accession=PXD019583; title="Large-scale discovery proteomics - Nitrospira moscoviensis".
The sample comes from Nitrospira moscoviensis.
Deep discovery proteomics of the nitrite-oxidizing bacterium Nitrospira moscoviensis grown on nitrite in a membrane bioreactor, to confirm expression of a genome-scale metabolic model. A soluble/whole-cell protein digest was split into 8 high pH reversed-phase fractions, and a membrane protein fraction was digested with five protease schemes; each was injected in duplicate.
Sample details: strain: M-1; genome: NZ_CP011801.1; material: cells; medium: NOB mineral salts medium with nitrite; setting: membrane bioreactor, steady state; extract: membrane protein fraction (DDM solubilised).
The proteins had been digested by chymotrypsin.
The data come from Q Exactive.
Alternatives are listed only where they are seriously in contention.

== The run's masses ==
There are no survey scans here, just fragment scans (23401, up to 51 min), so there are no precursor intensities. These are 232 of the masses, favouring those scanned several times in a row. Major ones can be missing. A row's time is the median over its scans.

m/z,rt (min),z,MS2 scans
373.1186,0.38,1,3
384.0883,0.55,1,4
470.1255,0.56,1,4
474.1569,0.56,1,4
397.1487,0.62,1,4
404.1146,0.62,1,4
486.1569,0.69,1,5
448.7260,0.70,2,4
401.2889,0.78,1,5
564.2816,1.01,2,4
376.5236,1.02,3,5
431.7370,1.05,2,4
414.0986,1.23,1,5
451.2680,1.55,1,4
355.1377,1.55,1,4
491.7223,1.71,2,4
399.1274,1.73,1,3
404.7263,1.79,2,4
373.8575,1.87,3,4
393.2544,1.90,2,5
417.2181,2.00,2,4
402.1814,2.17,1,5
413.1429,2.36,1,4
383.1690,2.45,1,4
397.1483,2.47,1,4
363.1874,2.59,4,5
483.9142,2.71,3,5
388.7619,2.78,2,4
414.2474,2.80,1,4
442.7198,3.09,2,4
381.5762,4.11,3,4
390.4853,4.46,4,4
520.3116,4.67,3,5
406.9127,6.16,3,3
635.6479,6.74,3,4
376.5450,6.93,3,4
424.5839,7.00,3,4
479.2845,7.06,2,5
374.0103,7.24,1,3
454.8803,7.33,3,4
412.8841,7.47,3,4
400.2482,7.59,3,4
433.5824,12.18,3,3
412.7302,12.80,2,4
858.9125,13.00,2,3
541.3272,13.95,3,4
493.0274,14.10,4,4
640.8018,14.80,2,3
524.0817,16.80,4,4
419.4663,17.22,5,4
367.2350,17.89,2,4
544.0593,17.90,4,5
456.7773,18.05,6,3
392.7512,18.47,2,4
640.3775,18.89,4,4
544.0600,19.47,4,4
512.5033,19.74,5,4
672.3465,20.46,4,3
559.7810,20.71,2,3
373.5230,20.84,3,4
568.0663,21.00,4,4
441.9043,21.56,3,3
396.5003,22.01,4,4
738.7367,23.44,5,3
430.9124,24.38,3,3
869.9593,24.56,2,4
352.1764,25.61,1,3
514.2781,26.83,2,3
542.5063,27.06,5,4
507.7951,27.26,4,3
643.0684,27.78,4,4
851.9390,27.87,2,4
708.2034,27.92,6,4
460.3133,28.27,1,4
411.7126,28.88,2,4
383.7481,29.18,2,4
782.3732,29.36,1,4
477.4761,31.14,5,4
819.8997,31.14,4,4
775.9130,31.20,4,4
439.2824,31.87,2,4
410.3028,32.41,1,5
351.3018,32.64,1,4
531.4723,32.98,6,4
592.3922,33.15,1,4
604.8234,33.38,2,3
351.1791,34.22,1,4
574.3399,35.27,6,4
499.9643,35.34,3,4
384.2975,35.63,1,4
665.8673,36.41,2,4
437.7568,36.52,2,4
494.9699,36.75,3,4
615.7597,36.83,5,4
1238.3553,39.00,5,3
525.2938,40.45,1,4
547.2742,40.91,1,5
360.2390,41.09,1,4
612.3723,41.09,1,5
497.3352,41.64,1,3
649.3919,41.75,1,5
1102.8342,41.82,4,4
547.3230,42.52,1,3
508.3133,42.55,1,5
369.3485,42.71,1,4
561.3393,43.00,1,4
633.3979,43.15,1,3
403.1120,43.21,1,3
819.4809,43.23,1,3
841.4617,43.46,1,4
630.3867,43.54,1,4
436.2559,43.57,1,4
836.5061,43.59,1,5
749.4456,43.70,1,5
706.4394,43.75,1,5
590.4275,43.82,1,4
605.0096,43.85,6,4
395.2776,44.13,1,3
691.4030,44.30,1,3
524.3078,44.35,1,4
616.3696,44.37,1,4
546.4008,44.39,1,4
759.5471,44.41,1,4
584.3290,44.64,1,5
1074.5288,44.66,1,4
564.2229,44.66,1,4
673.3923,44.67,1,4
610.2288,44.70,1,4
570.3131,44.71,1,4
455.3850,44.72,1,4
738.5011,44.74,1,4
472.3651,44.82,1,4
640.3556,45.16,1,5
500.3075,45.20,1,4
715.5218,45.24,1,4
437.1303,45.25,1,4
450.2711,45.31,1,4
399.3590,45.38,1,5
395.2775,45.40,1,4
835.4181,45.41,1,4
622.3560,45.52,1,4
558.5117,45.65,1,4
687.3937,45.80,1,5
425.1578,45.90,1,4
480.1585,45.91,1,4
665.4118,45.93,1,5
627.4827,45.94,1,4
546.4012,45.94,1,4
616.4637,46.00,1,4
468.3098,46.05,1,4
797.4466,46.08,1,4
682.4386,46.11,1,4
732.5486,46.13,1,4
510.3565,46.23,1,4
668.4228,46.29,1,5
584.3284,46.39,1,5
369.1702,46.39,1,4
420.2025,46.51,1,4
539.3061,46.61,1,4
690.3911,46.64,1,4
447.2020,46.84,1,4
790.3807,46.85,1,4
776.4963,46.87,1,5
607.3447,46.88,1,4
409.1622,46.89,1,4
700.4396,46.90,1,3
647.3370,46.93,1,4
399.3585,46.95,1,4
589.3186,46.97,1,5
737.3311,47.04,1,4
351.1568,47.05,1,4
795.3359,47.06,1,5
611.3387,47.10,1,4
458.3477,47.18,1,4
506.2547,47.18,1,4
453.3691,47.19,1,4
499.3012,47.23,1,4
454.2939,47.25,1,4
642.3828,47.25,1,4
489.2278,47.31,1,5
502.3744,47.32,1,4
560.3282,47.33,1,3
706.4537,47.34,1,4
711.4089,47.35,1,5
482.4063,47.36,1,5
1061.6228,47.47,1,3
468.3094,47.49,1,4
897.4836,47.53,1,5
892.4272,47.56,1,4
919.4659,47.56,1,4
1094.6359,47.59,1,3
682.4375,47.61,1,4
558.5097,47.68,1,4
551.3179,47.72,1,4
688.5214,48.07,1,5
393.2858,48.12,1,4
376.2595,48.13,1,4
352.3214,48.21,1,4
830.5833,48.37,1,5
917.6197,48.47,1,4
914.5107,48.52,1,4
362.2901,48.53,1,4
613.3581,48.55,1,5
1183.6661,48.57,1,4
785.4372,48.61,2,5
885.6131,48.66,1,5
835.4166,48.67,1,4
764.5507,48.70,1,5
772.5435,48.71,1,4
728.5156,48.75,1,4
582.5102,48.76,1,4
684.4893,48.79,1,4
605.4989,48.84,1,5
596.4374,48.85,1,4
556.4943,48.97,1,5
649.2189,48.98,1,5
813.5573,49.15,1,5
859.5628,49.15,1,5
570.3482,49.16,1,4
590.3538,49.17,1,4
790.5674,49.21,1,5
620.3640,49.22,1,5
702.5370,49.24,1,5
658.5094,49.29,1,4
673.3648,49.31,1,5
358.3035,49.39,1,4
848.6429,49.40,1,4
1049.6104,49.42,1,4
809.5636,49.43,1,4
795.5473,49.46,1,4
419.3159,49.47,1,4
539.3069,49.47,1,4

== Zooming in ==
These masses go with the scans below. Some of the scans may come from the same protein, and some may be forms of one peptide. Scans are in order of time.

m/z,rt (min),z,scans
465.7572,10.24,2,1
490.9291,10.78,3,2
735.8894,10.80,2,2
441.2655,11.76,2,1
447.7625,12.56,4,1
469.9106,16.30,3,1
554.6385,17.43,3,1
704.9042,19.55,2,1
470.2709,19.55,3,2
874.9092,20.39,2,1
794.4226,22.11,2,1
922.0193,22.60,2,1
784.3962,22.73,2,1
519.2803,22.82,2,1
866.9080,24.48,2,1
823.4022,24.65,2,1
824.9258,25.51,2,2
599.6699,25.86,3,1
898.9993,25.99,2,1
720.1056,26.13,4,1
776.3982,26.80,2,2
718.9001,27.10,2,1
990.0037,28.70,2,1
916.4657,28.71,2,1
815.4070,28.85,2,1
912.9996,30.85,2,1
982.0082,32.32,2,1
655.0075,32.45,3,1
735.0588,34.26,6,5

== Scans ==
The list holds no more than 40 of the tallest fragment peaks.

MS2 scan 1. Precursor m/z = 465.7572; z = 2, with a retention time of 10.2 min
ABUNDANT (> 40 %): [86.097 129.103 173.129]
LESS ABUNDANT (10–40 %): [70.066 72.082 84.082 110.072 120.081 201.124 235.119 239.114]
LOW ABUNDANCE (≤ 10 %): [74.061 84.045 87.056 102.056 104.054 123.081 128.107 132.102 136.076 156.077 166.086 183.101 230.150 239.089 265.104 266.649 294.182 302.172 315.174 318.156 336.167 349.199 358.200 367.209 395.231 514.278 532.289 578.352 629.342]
Peptide: SITPHTKF
Reliability: very high, 99%
Fragment ions: a2 173.129, imm L/I 86.097, imm K-NH3 84.082, b2 201.124, imm P 70.066, internal-PH 235.119, imm H 110.072, imm F 120.081, internal-HT 239.114, imm T 74.061, y4 532.289, y1 166.086, internal-TK 230.150, internal-TPH 336.167, y4-H2O 514.278, y5 629.342, internal-HTK-H2O 349.199, y2 294.182, y5++ 315.174, y3 395.231, internal-TPH-H2O 318.156, y4++ 266.649, internal-HTK 367.209, b3 302.172

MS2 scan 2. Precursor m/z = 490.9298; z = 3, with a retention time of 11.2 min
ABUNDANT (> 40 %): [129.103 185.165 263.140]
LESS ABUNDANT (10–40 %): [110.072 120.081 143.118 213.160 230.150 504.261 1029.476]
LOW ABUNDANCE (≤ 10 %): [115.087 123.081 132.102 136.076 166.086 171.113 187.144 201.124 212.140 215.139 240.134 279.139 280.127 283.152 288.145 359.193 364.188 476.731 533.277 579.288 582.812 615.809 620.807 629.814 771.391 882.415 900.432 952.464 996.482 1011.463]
Peptide: VLTKEEGGRHTPF
Reliability: very high, 99%
Fragment ions: y2 263.140, a2 185.165, imm H 110.072, b2 213.160, imm F 120.081, y9 1029.476, internal-TK 230.150, y8 900.432, y7 771.391, y11++ 629.814, internal-TK-H2O 212.140, y9-H2O 1011.463, y10++ 579.288, y11-H2O++ 620.807, y1 166.086, internal-LT-CO 187.144, y3 364.188, internal-LT 215.139, y8-H2O 882.415, internal-TKE 359.193

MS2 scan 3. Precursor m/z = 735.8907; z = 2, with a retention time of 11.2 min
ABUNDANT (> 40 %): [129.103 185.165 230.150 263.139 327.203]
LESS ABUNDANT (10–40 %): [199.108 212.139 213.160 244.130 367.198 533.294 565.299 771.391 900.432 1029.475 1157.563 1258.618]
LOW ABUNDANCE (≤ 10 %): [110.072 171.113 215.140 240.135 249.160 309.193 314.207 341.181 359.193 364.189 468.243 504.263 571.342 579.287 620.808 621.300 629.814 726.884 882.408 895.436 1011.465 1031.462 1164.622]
Same neutral mass as scan 2, at another charge and at about the same time. Shared peaks include scan 2's b2, y2, y3, y7, y8, y9, y10++ and y11++.
Peptide: VLTKEEGGRHTPF
Reliability: very high, 99%
Fragment ions: y2 263.139, a2 185.165, internal-TK 230.150, y9 1029.475, b2 213.160, y8 900.432, internal-TP 199.108, y7 771.391, y11 1258.618, internal-TK-H2O 212.139, y10 1157.563, y9-H2O 1011.465, y11-H2O++ 620.808, y11++ 629.814, y3 364.189, internal-TP-CO 171.113, b3 314.207, y10++ 579.287, precursor-H2O++ 726.884, imm H 110.072, y11-NH3++ 621.300, internal-LT 215.140, internal-TKE-H2O 341.181, b5 571.342, internal-TKE 359.193

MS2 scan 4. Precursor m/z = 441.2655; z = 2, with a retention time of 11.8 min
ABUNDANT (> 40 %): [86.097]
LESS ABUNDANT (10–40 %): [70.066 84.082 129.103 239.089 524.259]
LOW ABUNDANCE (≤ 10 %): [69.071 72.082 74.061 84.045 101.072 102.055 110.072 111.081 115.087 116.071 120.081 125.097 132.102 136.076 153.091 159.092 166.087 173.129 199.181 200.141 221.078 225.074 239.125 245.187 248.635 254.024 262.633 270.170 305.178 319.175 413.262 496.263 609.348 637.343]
Peptide: TREHILL
Reliability: moderate, 80%
Alternatives: other - very low, 20%
Fragment ions: imm L/I 86.097, b4 524.259, b5 637.343, imm H 110.072, b4++ 262.633, imm E-H2O 84.045, a5 609.348, y2 245.187, b5++ 319.175, y1 132.102, a1 74.061, a4 496.263, imm E 102.055

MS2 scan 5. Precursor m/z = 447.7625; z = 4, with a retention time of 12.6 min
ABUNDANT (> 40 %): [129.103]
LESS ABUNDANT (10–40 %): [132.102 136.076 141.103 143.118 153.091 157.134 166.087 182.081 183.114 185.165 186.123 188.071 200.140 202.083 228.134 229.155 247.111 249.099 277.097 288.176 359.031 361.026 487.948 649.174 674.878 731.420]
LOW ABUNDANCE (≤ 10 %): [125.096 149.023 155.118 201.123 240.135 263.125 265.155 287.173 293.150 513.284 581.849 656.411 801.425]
Peptide: none found

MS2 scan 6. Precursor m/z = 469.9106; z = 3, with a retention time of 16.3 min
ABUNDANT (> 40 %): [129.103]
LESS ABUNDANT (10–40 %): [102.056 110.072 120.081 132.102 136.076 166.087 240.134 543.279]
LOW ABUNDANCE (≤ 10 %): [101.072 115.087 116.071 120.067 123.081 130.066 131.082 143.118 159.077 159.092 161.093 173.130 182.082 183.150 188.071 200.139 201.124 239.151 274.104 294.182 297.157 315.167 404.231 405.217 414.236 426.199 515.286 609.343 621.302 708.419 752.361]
Peptide: KADVELGGTDQKF
Reliability: very high, 99%
Fragment ions: imm F 120.081, b5 543.279, imm E 102.056, y1 166.087, y2 294.182, b4 414.236, imm Q 101.072, internal-GTD 274.104, b3 315.167, a5 515.286, y7 752.361, y3-NH3 405.217, y3-H2O 404.231, b3-H2O 297.157, b2 200.139

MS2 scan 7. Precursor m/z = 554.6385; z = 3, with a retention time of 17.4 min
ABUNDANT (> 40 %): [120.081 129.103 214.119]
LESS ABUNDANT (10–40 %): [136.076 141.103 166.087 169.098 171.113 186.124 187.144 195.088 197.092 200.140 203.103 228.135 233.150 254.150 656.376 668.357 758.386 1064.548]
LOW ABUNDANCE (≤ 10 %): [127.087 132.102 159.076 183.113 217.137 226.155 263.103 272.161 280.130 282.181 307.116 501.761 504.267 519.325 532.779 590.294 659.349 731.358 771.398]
Peptide: VNIGTIGHVDHGKTTL
Reliability: very high, 99%
Fragment ions: b2 214.119, b2-NH3 197.092, a2 186.124, y2 233.150, y6 656.376, internal-IGT-H2O 254.150, y10 1064.548, y13++ 668.357, internal-IGT 272.161, y1 132.102, y10++ 532.779, y7 771.398, y9++ 504.267, y13-H2O++ 659.349

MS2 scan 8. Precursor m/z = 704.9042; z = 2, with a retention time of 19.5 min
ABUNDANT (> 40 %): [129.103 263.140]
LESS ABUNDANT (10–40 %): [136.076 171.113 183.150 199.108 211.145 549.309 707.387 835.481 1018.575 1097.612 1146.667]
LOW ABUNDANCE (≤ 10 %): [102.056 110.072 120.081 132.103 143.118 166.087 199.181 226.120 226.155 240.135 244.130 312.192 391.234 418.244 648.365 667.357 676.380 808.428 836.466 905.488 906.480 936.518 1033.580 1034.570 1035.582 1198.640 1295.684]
Peptide: IPTPQRPIDKPF
Reliability: very high, 98%
Fragment ions: y2 263.140, y9 1097.612, b10 1146.667, internal-PT-CO 171.113, internal-PT 199.108, b9 1018.575, b2 211.145, a2 183.150, y9++ 549.309, internal-PQRPID 707.387, imm F 120.081, y11++ 648.365, b6-NH3 676.380, internal-PQ 226.120, b3 312.192, y3 391.234, internal-KP 226.155, y1 166.087, internal-DK 244.130

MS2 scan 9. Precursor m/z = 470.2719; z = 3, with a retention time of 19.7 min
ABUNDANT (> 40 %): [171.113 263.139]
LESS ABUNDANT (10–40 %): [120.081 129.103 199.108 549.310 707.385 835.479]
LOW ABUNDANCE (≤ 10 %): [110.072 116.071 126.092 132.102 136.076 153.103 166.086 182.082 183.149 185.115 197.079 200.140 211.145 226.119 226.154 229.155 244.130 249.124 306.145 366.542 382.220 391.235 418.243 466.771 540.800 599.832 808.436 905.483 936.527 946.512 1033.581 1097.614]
Same neutral mass as scan 8, at another charge and at about the same time. Recurring here: scan 8's b2, y1, y2, y3, y9 and y9++.
Peptide: IPTPQRPIDKPF
Reliability: high, 90%
Fragment ions: y2 263.139, internal-PT-CO 171.113, y9++ 549.310, internal-PT 199.108, internal-PQRPID 707.385, imm F 120.081, y9 1097.614, a2 183.149, internal-PQR 382.220, y10++ 599.832, internal-PQ 226.119, y1 166.086, b2 211.145, y3 391.235, y9+++ 366.542, internal-DK 244.130, internal-KP 226.154, y9-NH3++ 540.800

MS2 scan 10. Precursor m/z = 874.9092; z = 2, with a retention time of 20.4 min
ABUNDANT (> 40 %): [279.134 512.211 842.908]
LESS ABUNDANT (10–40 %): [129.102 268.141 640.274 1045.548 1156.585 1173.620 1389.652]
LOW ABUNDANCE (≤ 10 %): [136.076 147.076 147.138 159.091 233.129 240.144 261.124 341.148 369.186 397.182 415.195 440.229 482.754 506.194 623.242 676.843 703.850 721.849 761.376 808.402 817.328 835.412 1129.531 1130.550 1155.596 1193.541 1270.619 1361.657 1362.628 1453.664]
Peptide: [Gln->pyro-Glu]-QREDQPVRM[Oxidation]APYPY
Reliability: high, 90%
Fragment ions: precursor-CH4SO++ 842.908, b4 512.211, y2 279.134, b5 640.274, b2 268.141, y9-CH4SO 1045.548, imm Y 136.076, b12-NH3 1453.664, a3 369.186, b3 397.182, b10-NH3 1193.541, b5-NH3 623.242, internal-DQP 341.148, a2 240.144, y2-H2O 261.124

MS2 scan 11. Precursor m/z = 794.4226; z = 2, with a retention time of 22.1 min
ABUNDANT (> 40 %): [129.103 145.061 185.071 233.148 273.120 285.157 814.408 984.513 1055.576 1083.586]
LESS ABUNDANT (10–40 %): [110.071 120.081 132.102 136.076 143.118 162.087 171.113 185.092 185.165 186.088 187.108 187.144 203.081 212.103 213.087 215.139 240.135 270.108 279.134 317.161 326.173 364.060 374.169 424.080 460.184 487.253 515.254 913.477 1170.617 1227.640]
Peptide: VSDGRVAEVAVSGQTL
Reliability: very high, 99%
Fragment ions: b10 984.513, b8 814.408, b11 1083.586, y11-H2O 1055.576, y2 233.148, internal-SGQ 273.120, b9 913.477, y2-H2O 215.139, y1 132.102, internal-SGQT 374.169, b12 1170.617, b13 1227.640, y5-H2O 487.253, b2 187.108, b5 515.254

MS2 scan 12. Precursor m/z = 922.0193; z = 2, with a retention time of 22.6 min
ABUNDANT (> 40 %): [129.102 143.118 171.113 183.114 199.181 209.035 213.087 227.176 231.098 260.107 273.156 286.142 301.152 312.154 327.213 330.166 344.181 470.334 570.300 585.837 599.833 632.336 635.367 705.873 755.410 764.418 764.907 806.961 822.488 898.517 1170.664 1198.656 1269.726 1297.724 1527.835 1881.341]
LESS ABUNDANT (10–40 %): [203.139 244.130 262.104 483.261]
Peptide: AVREGGKTVGSGVVTEILA
Reliability: high, 90%
Fragment ions: b13 1198.656, internal-TEI 344.181, internal-VGSG 301.152, b3 327.213, a14 1269.726, b9 898.517, b16-H2O++ 755.410, b2 171.113, a2 143.118, b16++ 764.418, internal-VTE 330.166, b14 1297.724, b13++ 599.833, b6 570.300, a13 1170.664, internal-VTE-H2O 312.154, internal-VGS 244.130, y2 203.139

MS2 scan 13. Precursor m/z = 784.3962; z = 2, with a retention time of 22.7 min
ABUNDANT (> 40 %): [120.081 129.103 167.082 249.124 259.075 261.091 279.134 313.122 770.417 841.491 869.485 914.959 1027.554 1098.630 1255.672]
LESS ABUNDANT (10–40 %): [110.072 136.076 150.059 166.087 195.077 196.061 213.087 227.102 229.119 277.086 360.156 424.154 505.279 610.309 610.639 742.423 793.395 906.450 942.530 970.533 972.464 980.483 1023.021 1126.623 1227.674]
Peptide: RPTQSTVVTGVEM[Oxidation]F
Reliability: very high, 99%
Fragment ions: a11 1098.630, y2 313.122, b10 1027.554, b8 869.485, y2-CH4SO 249.124, b7 770.417, a8 841.491, b12 1255.672, imm F 120.081, b11 1126.623, y1 166.087, y9-H2O 980.483, b9 970.533, a12 1227.674, a7 742.423, b10-H2O++ 505.279, y3-H2O 424.154

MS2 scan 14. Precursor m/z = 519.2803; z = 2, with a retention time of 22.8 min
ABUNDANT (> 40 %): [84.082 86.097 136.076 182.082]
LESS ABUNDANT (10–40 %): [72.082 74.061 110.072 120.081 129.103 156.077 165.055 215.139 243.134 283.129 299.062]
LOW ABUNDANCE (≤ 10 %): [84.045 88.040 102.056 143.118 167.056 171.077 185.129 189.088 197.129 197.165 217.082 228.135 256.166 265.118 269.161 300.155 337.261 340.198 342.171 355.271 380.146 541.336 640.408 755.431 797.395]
Peptide: KLLDAVDTY
Reliability: very high, 99%
Fragment ions: imm L/I 86.097, y1 182.082, imm Y 136.076, imm K-NH3 84.082, imm V 72.082, imm T 74.061, y2 283.129, b5 541.336, internal-DT 217.082, internal-DT-CO 189.088, internal-LDA 300.155, b7 755.431, y3-H2O 380.146, b6 640.408, imm D 88.040, b3 355.271, y2-H2O 265.118, b3-H2O 337.261

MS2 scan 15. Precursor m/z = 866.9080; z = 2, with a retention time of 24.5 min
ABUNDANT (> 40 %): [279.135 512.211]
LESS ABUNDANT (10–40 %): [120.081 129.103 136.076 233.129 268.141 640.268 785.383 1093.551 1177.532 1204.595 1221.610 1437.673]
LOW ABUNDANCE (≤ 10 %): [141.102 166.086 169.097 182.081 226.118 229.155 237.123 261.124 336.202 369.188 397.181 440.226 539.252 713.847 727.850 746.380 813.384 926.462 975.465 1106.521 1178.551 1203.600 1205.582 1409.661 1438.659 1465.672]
Compared with scan 10, this peptide measures about 16.00 Da lighter. Shared peaks include scan 10's b2, b3, b4, b5 and y2.
Peptide: [Gln->pyro-Glu]-QREDQPVRMAPYPY
Reliability: very high, 99%
Fragment ions: b4 512.211, y2 279.135, y10 1221.610, imm Y 136.076, b10-NH3 1177.532, y10-NH3 1204.595, b5 640.268, b2 268.141, y9 1093.551, b12-NH3 1437.673, b12++ 727.850, internal-QP 226.118, y1 182.081, a3 369.188, y4 539.252, internal-AP 169.097, b3 397.181, b8-NH3 975.465, y2-H2O 261.124, y12 1465.672, internal-AP-CO 141.102

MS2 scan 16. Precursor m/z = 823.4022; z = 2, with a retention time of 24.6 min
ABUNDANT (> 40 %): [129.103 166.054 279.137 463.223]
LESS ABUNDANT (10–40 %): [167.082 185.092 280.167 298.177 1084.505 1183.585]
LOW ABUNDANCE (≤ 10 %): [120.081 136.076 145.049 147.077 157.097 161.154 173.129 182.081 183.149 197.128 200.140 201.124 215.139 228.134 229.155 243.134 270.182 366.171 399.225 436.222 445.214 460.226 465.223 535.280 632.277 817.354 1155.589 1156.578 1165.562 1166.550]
Peptide: KAMEGDQGPLGVPSIM[Oxidation]
Reliability: very high, 99%
Fragment ions: y4 463.223, y1 166.054, y2 279.137, internal-GV-CO 129.103, internal-PS 185.092, internal-PSI-H2O 280.167, b12 1183.585, internal-PS-H2O 167.082, internal-PSI 298.177, b11 1084.505, y3 366.171, y4-CH4SO 399.225, a12 1155.589, y4-H2O 445.214, y2-CH4SO 215.139, b12-H2O 1165.562, b6 632.277, internal-SI-CO 173.129, internal-LGV 270.182, b12-NH3 1166.550, internal-GV 157.097, b8 817.354, internal-SI 201.124, b2 200.140, b4 460.226, internal-VP 197.128

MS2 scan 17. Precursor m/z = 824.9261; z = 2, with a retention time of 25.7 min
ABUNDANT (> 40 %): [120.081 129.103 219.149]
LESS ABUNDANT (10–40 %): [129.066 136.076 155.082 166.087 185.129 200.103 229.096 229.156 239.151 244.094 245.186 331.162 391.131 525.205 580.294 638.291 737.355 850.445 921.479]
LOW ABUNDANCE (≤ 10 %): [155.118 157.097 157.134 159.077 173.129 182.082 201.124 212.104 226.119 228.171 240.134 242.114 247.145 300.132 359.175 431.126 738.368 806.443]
Peptide: unassigned

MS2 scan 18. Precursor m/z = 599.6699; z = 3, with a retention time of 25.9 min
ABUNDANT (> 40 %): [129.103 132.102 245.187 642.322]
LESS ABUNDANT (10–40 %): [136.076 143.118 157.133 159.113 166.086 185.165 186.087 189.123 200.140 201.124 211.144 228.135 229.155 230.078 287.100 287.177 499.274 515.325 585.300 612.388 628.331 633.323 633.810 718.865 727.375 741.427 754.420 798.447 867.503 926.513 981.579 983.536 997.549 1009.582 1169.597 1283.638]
Peptide: RKVLDEGQAGDNIGVLL
Reliability: very high, 99%
Fragment ions: y2 245.187, b12++ 642.322, y1 132.102, b14++ 727.375, b11++ 585.300, b12-NH3++ 633.810, b5 612.388, internal-GQ 186.087, internal-NI 228.135, b8 926.513, b14-NH3++ 718.865, b9++ 499.274, internal-GDN 287.100, internal-NI-CO 200.140, b6 741.427, b12 1283.638, b9 997.549, b11 1169.597, b7 798.447, b12-H2O++ 633.323, internal-DN 230.078

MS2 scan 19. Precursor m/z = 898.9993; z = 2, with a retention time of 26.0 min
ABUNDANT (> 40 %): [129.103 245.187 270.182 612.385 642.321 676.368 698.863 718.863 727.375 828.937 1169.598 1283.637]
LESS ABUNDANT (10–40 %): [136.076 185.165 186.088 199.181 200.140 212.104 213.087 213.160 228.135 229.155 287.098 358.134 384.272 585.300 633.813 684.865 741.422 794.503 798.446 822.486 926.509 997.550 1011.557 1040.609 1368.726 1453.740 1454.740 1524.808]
The same neutral mass as scan 18, in a different charge state and at about the same time. The peaks in common include that scan's b8, b9, b11, b11++, b12, b12++, b14++ and y2.
Peptide: RKVLDEGQAGDNIGVLL
Reliability: very high, 99%
Fragment ions: b12++ 642.321, y2 245.187, b5 612.385, b14++ 727.375, b12 1283.637, b14-NH3++ 718.863, b11 1169.598, b13++ 698.863, internal-IGV 270.182, b11++ 585.300, b8 926.509, internal-AGDN 358.134, b6 741.422, b9 997.550, b14 13C 1454.740, internal-NI 228.135, internal-NI-CO 200.140, b14 1453.740, internal-VL 213.160, internal-GQ 186.088, b3 384.272, internal-VL-CO 185.165, internal-GDN 287.098, b12-NH3++ 633.813, b7 798.446

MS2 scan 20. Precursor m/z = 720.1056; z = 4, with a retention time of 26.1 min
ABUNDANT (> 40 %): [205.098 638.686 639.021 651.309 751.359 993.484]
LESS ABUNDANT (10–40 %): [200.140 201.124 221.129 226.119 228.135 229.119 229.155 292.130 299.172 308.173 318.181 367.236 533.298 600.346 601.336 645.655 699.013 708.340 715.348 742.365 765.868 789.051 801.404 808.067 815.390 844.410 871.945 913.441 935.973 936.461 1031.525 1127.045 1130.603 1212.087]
Peptide: DLAERERQTSDQTVLQDHEIGHIW at M+1
Reliability: very high, 99%
Fragment ions: b17++ 993.484, y1 205.098, b11++ 651.309, b19+++ 751.359, y2 318.181, b21+++ 808.067, b14++ 815.390, a2 201.124, b18+++ 708.340, b13++ 765.868, b12++ 715.348, internal-IGH 308.173, b15++ 871.945, b16++ 935.973, b2 229.119, b20+++ 789.051

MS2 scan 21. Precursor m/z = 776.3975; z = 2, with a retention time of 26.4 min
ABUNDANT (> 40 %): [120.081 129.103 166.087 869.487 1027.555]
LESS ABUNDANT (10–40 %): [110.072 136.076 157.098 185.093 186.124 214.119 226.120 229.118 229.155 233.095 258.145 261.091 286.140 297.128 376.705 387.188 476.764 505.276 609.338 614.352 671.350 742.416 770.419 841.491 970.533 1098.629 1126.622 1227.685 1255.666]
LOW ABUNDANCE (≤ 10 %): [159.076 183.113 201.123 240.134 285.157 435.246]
Relative to scan 13, this peptide measures about 16.00 Da lighter. The peaks in common include that scan's b7, b8, b9, b10, b11, b12 and y1. Shifted by that mass: scan 13's y2 to 297.128.
Peptide: RPTQSTVVTGVEMF
Reliability: very high, 99%
Fragment ions: internal-GV-CO 129.103, b10 1027.555, y1 166.087, b8 869.487, imm F 120.081, b12 1255.666, y2 297.128, a11 1098.629, b7 770.419, a8 841.491, b9 970.533, b10-H2O++ 505.276, internal-GV 157.098, internal-EM-CO 233.095, b11 1126.622, internal-VE 229.118, b9-H2O++ 476.764, internal-VTG 258.145, internal-TGVE 387.188, b6 671.350, b7-H2O++ 376.705, internal-GVE 286.140, internal-EM 261.091, internal-TG 159.076, b8++ 435.246, internal-VTG-H2O 240.134, internal-TV 201.123, internal-TV-H2O 183.113

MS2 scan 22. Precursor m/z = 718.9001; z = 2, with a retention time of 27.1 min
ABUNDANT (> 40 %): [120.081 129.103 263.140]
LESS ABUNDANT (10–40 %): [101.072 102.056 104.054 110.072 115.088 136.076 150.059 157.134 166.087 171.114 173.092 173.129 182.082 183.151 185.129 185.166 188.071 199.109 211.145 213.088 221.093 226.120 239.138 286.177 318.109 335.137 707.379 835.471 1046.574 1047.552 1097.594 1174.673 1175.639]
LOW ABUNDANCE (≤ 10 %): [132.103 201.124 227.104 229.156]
Peptide: [Formyl]-IPTPQRPIDKPF
Reliability: very low, 25%
Alternatives: other - moderate, 75%
Fragment ions: y2 263.140, imm F 120.081, b10 1174.673, b9 1046.574, b2 239.138, imm Q 101.072, y1 166.087, a2 211.145, y9 1097.594

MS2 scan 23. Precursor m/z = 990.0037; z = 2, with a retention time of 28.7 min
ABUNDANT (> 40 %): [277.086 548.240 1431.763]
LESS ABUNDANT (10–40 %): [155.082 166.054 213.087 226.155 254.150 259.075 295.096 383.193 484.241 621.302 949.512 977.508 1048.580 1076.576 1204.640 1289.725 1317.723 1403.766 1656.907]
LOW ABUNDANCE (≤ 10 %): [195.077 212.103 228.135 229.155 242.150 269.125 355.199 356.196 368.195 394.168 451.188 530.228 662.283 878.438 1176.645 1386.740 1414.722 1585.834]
Peptide: FRTTDVTGVVQLNPGVEM[Oxidation]
Reliability: very high, 99%
Fragment ions: y5 548.240, b13 1431.763, y2-H2O 277.086, internal-PGVE 383.193, b5 621.302, internal-PG 155.082, internal-PGV 254.150, a12 1289.725, y5-CH4SO 484.241, a13 1403.766, y1 166.054, b9 977.508, y2 295.096, b11 1204.640, b10 1076.576, b12 1317.723, a9 949.512, a10 1048.580, y5-H2O 530.228, b8 878.438, internal-VQ 228.135, y6 662.283, internal-NPGV 368.195, y3 394.168, internal-NP 212.103, a11 1176.645, internal-NPG 269.125, y4 451.188, b15 1585.834, internal-QLN 356.196, internal-QL 242.150

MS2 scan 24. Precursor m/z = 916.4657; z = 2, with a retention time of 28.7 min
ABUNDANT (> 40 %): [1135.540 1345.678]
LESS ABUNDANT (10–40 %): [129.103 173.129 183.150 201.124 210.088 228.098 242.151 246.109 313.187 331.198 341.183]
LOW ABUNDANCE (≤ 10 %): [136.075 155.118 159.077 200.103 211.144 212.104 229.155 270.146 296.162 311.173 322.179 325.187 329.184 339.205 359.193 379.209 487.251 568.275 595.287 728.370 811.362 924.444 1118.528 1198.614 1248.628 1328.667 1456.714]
Peptide: ASSLQPIPNLSESEGRF
Reliability: very high, 99%
Fragment ions: y12 1345.678, y10 1135.540, b3-H2O 228.098, b4-H2O 341.183, internal-PI-CO 183.150, internal-SL 201.124, internal-SL-CO 173.129, internal-LQ 242.151, b3 246.109, a4 331.198, y5 595.287, y3 379.209, y7 811.362, b4 359.193, y13-NH3 1456.714, internal-PN 212.104, internal-SLQ-H2O 311.173, internal-PI 211.144, internal-IPN 325.187, b5 487.251, internal-LQP 339.205, y13-H2O++ 728.370, y11 1248.628, b2 159.077, internal-SLQ 329.184, y10++ 568.275, y8 924.444

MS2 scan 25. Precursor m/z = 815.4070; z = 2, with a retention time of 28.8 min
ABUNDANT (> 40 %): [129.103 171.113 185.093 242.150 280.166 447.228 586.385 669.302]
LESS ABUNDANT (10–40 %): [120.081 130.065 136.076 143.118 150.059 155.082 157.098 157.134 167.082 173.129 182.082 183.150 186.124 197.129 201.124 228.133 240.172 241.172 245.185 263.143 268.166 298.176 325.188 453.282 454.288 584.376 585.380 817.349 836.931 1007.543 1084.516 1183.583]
Relative to scan 16, the neutral mass is about 15.99 Da lighter. The peaks in common include that scan's b8, b11 and b12. Shifted by that mass: scan 16's y1 to 150.059, y2 to 263.143, y4 to 447.228.
Peptide: KAMEGDQGPLGVPSIM
Reliability: high, 90%
Fragment ions: y4 447.228, y2 263.143, b12 1183.583, b11 1084.516, y1 150.059, b8 817.349

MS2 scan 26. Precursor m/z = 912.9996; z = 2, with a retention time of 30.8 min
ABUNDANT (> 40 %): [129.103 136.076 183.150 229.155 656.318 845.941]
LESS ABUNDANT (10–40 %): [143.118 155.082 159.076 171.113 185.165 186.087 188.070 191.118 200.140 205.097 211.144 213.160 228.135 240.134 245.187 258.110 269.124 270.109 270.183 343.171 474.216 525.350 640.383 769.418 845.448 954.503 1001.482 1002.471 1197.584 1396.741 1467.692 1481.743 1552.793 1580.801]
Against scan 18, this peptide measures about 28.00 Da heavier. The peaks in common include that scan's y2. Shifted by that mass, divided by the ion's charge: that scan's b5 to 640.383, b6 to 769.418, b8 to 954.503, b11 to 1197.584, b12++ to 656.318.
Peptide: [Formyl]-RKVLDEGQAGDNIGVLL
Reliability: moderate, 75%
Alternatives: other - very low, 25%
Fragment ions: b12++ 656.318, b5 640.383, y2 245.187, b11 1197.584, internal-IGV 270.183, b8 954.503, b14 1481.743, b15 1580.801, b6 769.418, b4 525.350

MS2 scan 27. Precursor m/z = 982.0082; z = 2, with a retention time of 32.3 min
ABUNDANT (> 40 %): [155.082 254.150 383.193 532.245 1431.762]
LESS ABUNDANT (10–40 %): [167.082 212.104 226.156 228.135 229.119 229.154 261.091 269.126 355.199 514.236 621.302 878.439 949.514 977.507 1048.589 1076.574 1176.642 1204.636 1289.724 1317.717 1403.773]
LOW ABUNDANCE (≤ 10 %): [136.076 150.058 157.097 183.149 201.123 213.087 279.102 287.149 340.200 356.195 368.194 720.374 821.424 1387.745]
Compared with scan 23, this peptide measures about 15.99 Da lighter. Shared peaks include that scan's b5, b8, b9, b10, b11, b12 and b13. Shifted by that mass: that scan's y1 to 150.058, y2 to 279.102, y5 to 532.245.
Peptide: FRTTDVTGVVQLNPGVEM
Reliability: very high, 99%
Fragment ions: y5 532.245, b13 1431.762, internal-PG 155.082, internal-PGV 254.150, internal-PGVE 383.193, b5 621.302, y2-H2O 261.091, a13 1403.773, b9 977.507, b10 1076.574, a12 1289.724, internal-VQ 228.135, b11 1204.636, a9 949.514, b12 1317.717, internal-VE 229.119, internal-NP 212.104, b8 878.439, internal-NPG 269.126, a11 1176.642, y5-H2O 514.236, internal-NPGV 368.194, y2 279.102, internal-VT 201.123, b6 720.374, internal-GV 157.097, y1 150.058, internal-QLN 356.195, b2-NH3 287.149, b7 821.424

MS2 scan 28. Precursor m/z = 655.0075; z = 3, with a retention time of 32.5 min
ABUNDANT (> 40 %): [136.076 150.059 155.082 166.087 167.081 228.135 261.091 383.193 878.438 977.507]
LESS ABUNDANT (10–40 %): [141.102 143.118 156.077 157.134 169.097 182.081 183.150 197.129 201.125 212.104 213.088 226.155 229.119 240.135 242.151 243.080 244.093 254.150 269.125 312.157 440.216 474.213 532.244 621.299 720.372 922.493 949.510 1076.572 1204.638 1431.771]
Same neutral mass as scan 27, at another charge and at about the same time. Recurring here: scan 27's b6, b8, b9, b10, b11, b13, y1 and y5.
Peptide: FRTTDVTGVVQLNPGVEM
Reliability: high, 90%
Fragment ions: y2-H2O 261.091, y1 150.059, b8 878.438, b9 977.507, internal-PGVE 383.193, b5 621.299, internal-PGV 254.150, y5 532.244, b10 1076.572, a9 949.510, b13 1431.771, b11 1204.638, internal-NPG 269.125, b6 720.372

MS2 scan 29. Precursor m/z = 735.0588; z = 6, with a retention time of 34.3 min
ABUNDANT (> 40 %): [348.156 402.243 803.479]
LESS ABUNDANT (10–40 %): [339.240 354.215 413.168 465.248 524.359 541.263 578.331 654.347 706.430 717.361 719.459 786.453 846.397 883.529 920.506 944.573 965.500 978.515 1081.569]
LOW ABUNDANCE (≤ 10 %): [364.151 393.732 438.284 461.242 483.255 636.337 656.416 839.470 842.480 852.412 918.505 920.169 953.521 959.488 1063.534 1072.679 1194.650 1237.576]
Peptide: not identified

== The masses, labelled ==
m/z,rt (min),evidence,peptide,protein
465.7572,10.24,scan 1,SITPHTKF,tufB
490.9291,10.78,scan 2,VLTKEEGGRHTPF,tufB
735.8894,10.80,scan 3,VLTKEEGGRHTPF,tufB
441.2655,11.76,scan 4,TREHILL (uncertain),"tufB, if the peptide is right"
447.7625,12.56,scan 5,unknown,-
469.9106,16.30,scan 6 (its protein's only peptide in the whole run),KADVELGGTDQKF,tyrS (rests on one peptide)
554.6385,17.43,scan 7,VNIGTIGHVDHGKTTL,tufB
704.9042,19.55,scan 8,IPTPQRPIDKPF,tufB
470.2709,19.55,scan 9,IPTPQRPIDKPF,tufB
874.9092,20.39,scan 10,[Gln->pyro-Glu]-QREDQPVRM[Oxidation]APYPY,Putative Outer membrane lipoprotein Slp (A0A0K2G8S3)
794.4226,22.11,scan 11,VSDGRVAEVAVSGQTL,ftsH
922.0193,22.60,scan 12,AVREGGKTVGSGVVTEILA,tufB
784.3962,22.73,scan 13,RPTQSTVVTGVEM[Oxidation]F,tufB
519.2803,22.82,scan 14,KLLDAVDTY,tufB
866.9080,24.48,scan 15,[Gln->pyro-Glu]-QREDQPVRMAPYPY,Putative Outer membrane lipoprotein Slp (A0A0K2G8S3)
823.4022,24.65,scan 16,KAMEGDQGPLGVPSIM[Oxidation],tufB
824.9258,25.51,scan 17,unknown,-
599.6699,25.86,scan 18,RKVLDEGQAGDNIGVLL,tufB
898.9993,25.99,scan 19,RKVLDEGQAGDNIGVLL,tufB
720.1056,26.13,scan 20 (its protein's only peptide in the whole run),DLAERERQTSDQTVLQDHEIGHIW at M+1,Uncharacterized protein (A0A0K2GDC5) (rests on one peptide)
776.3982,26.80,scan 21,RPTQSTVVTGVEMF,tufB
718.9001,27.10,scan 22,[Formyl]-IPTPQRPIDKPF (only a guess),"tufB, if the peptide is right"
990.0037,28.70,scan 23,FRTTDVTGVVQLNPGVEM[Oxidation],tufB
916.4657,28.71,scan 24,ASSLQPIPNLSESEGRF,Putative Outer membrane lipoprotein Slp (A0A0K2G8S3)
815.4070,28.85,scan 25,KAMEGDQGPLGVPSIM,tufB
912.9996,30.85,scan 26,[Formyl]-RKVLDEGQAGDNIGVLL (uncertain),"tufB, if the peptide is right"
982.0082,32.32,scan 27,FRTTDVTGVVQLNPGVEM,tufB
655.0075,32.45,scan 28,FRTTDVTGVVQLNPGVEM,tufB
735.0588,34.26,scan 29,unknown,-

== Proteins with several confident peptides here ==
- Scans 1, 2, 3, 7, 8, 9, 12, 13, 14, 16, 18, 19, 21, 23, 25, 27 and 28: 10 peptides of Elongation factor Tu (tufB, A0A0K2G9S8). These scans cover residues 13-28, 182-218, 256-286, 305-312, 318-330, 340-357 and 383-401 of its 401 residues. Scans 4, 22 and 26 may belong here too.
- Scans 10, 15 and 24: 2 peptides of Putative Outer membrane lipoprotein Slp (NITMOv2_0556, A0A0K2G8S3). These scans cover residues 78-94 and 146-159 of its 176 residues.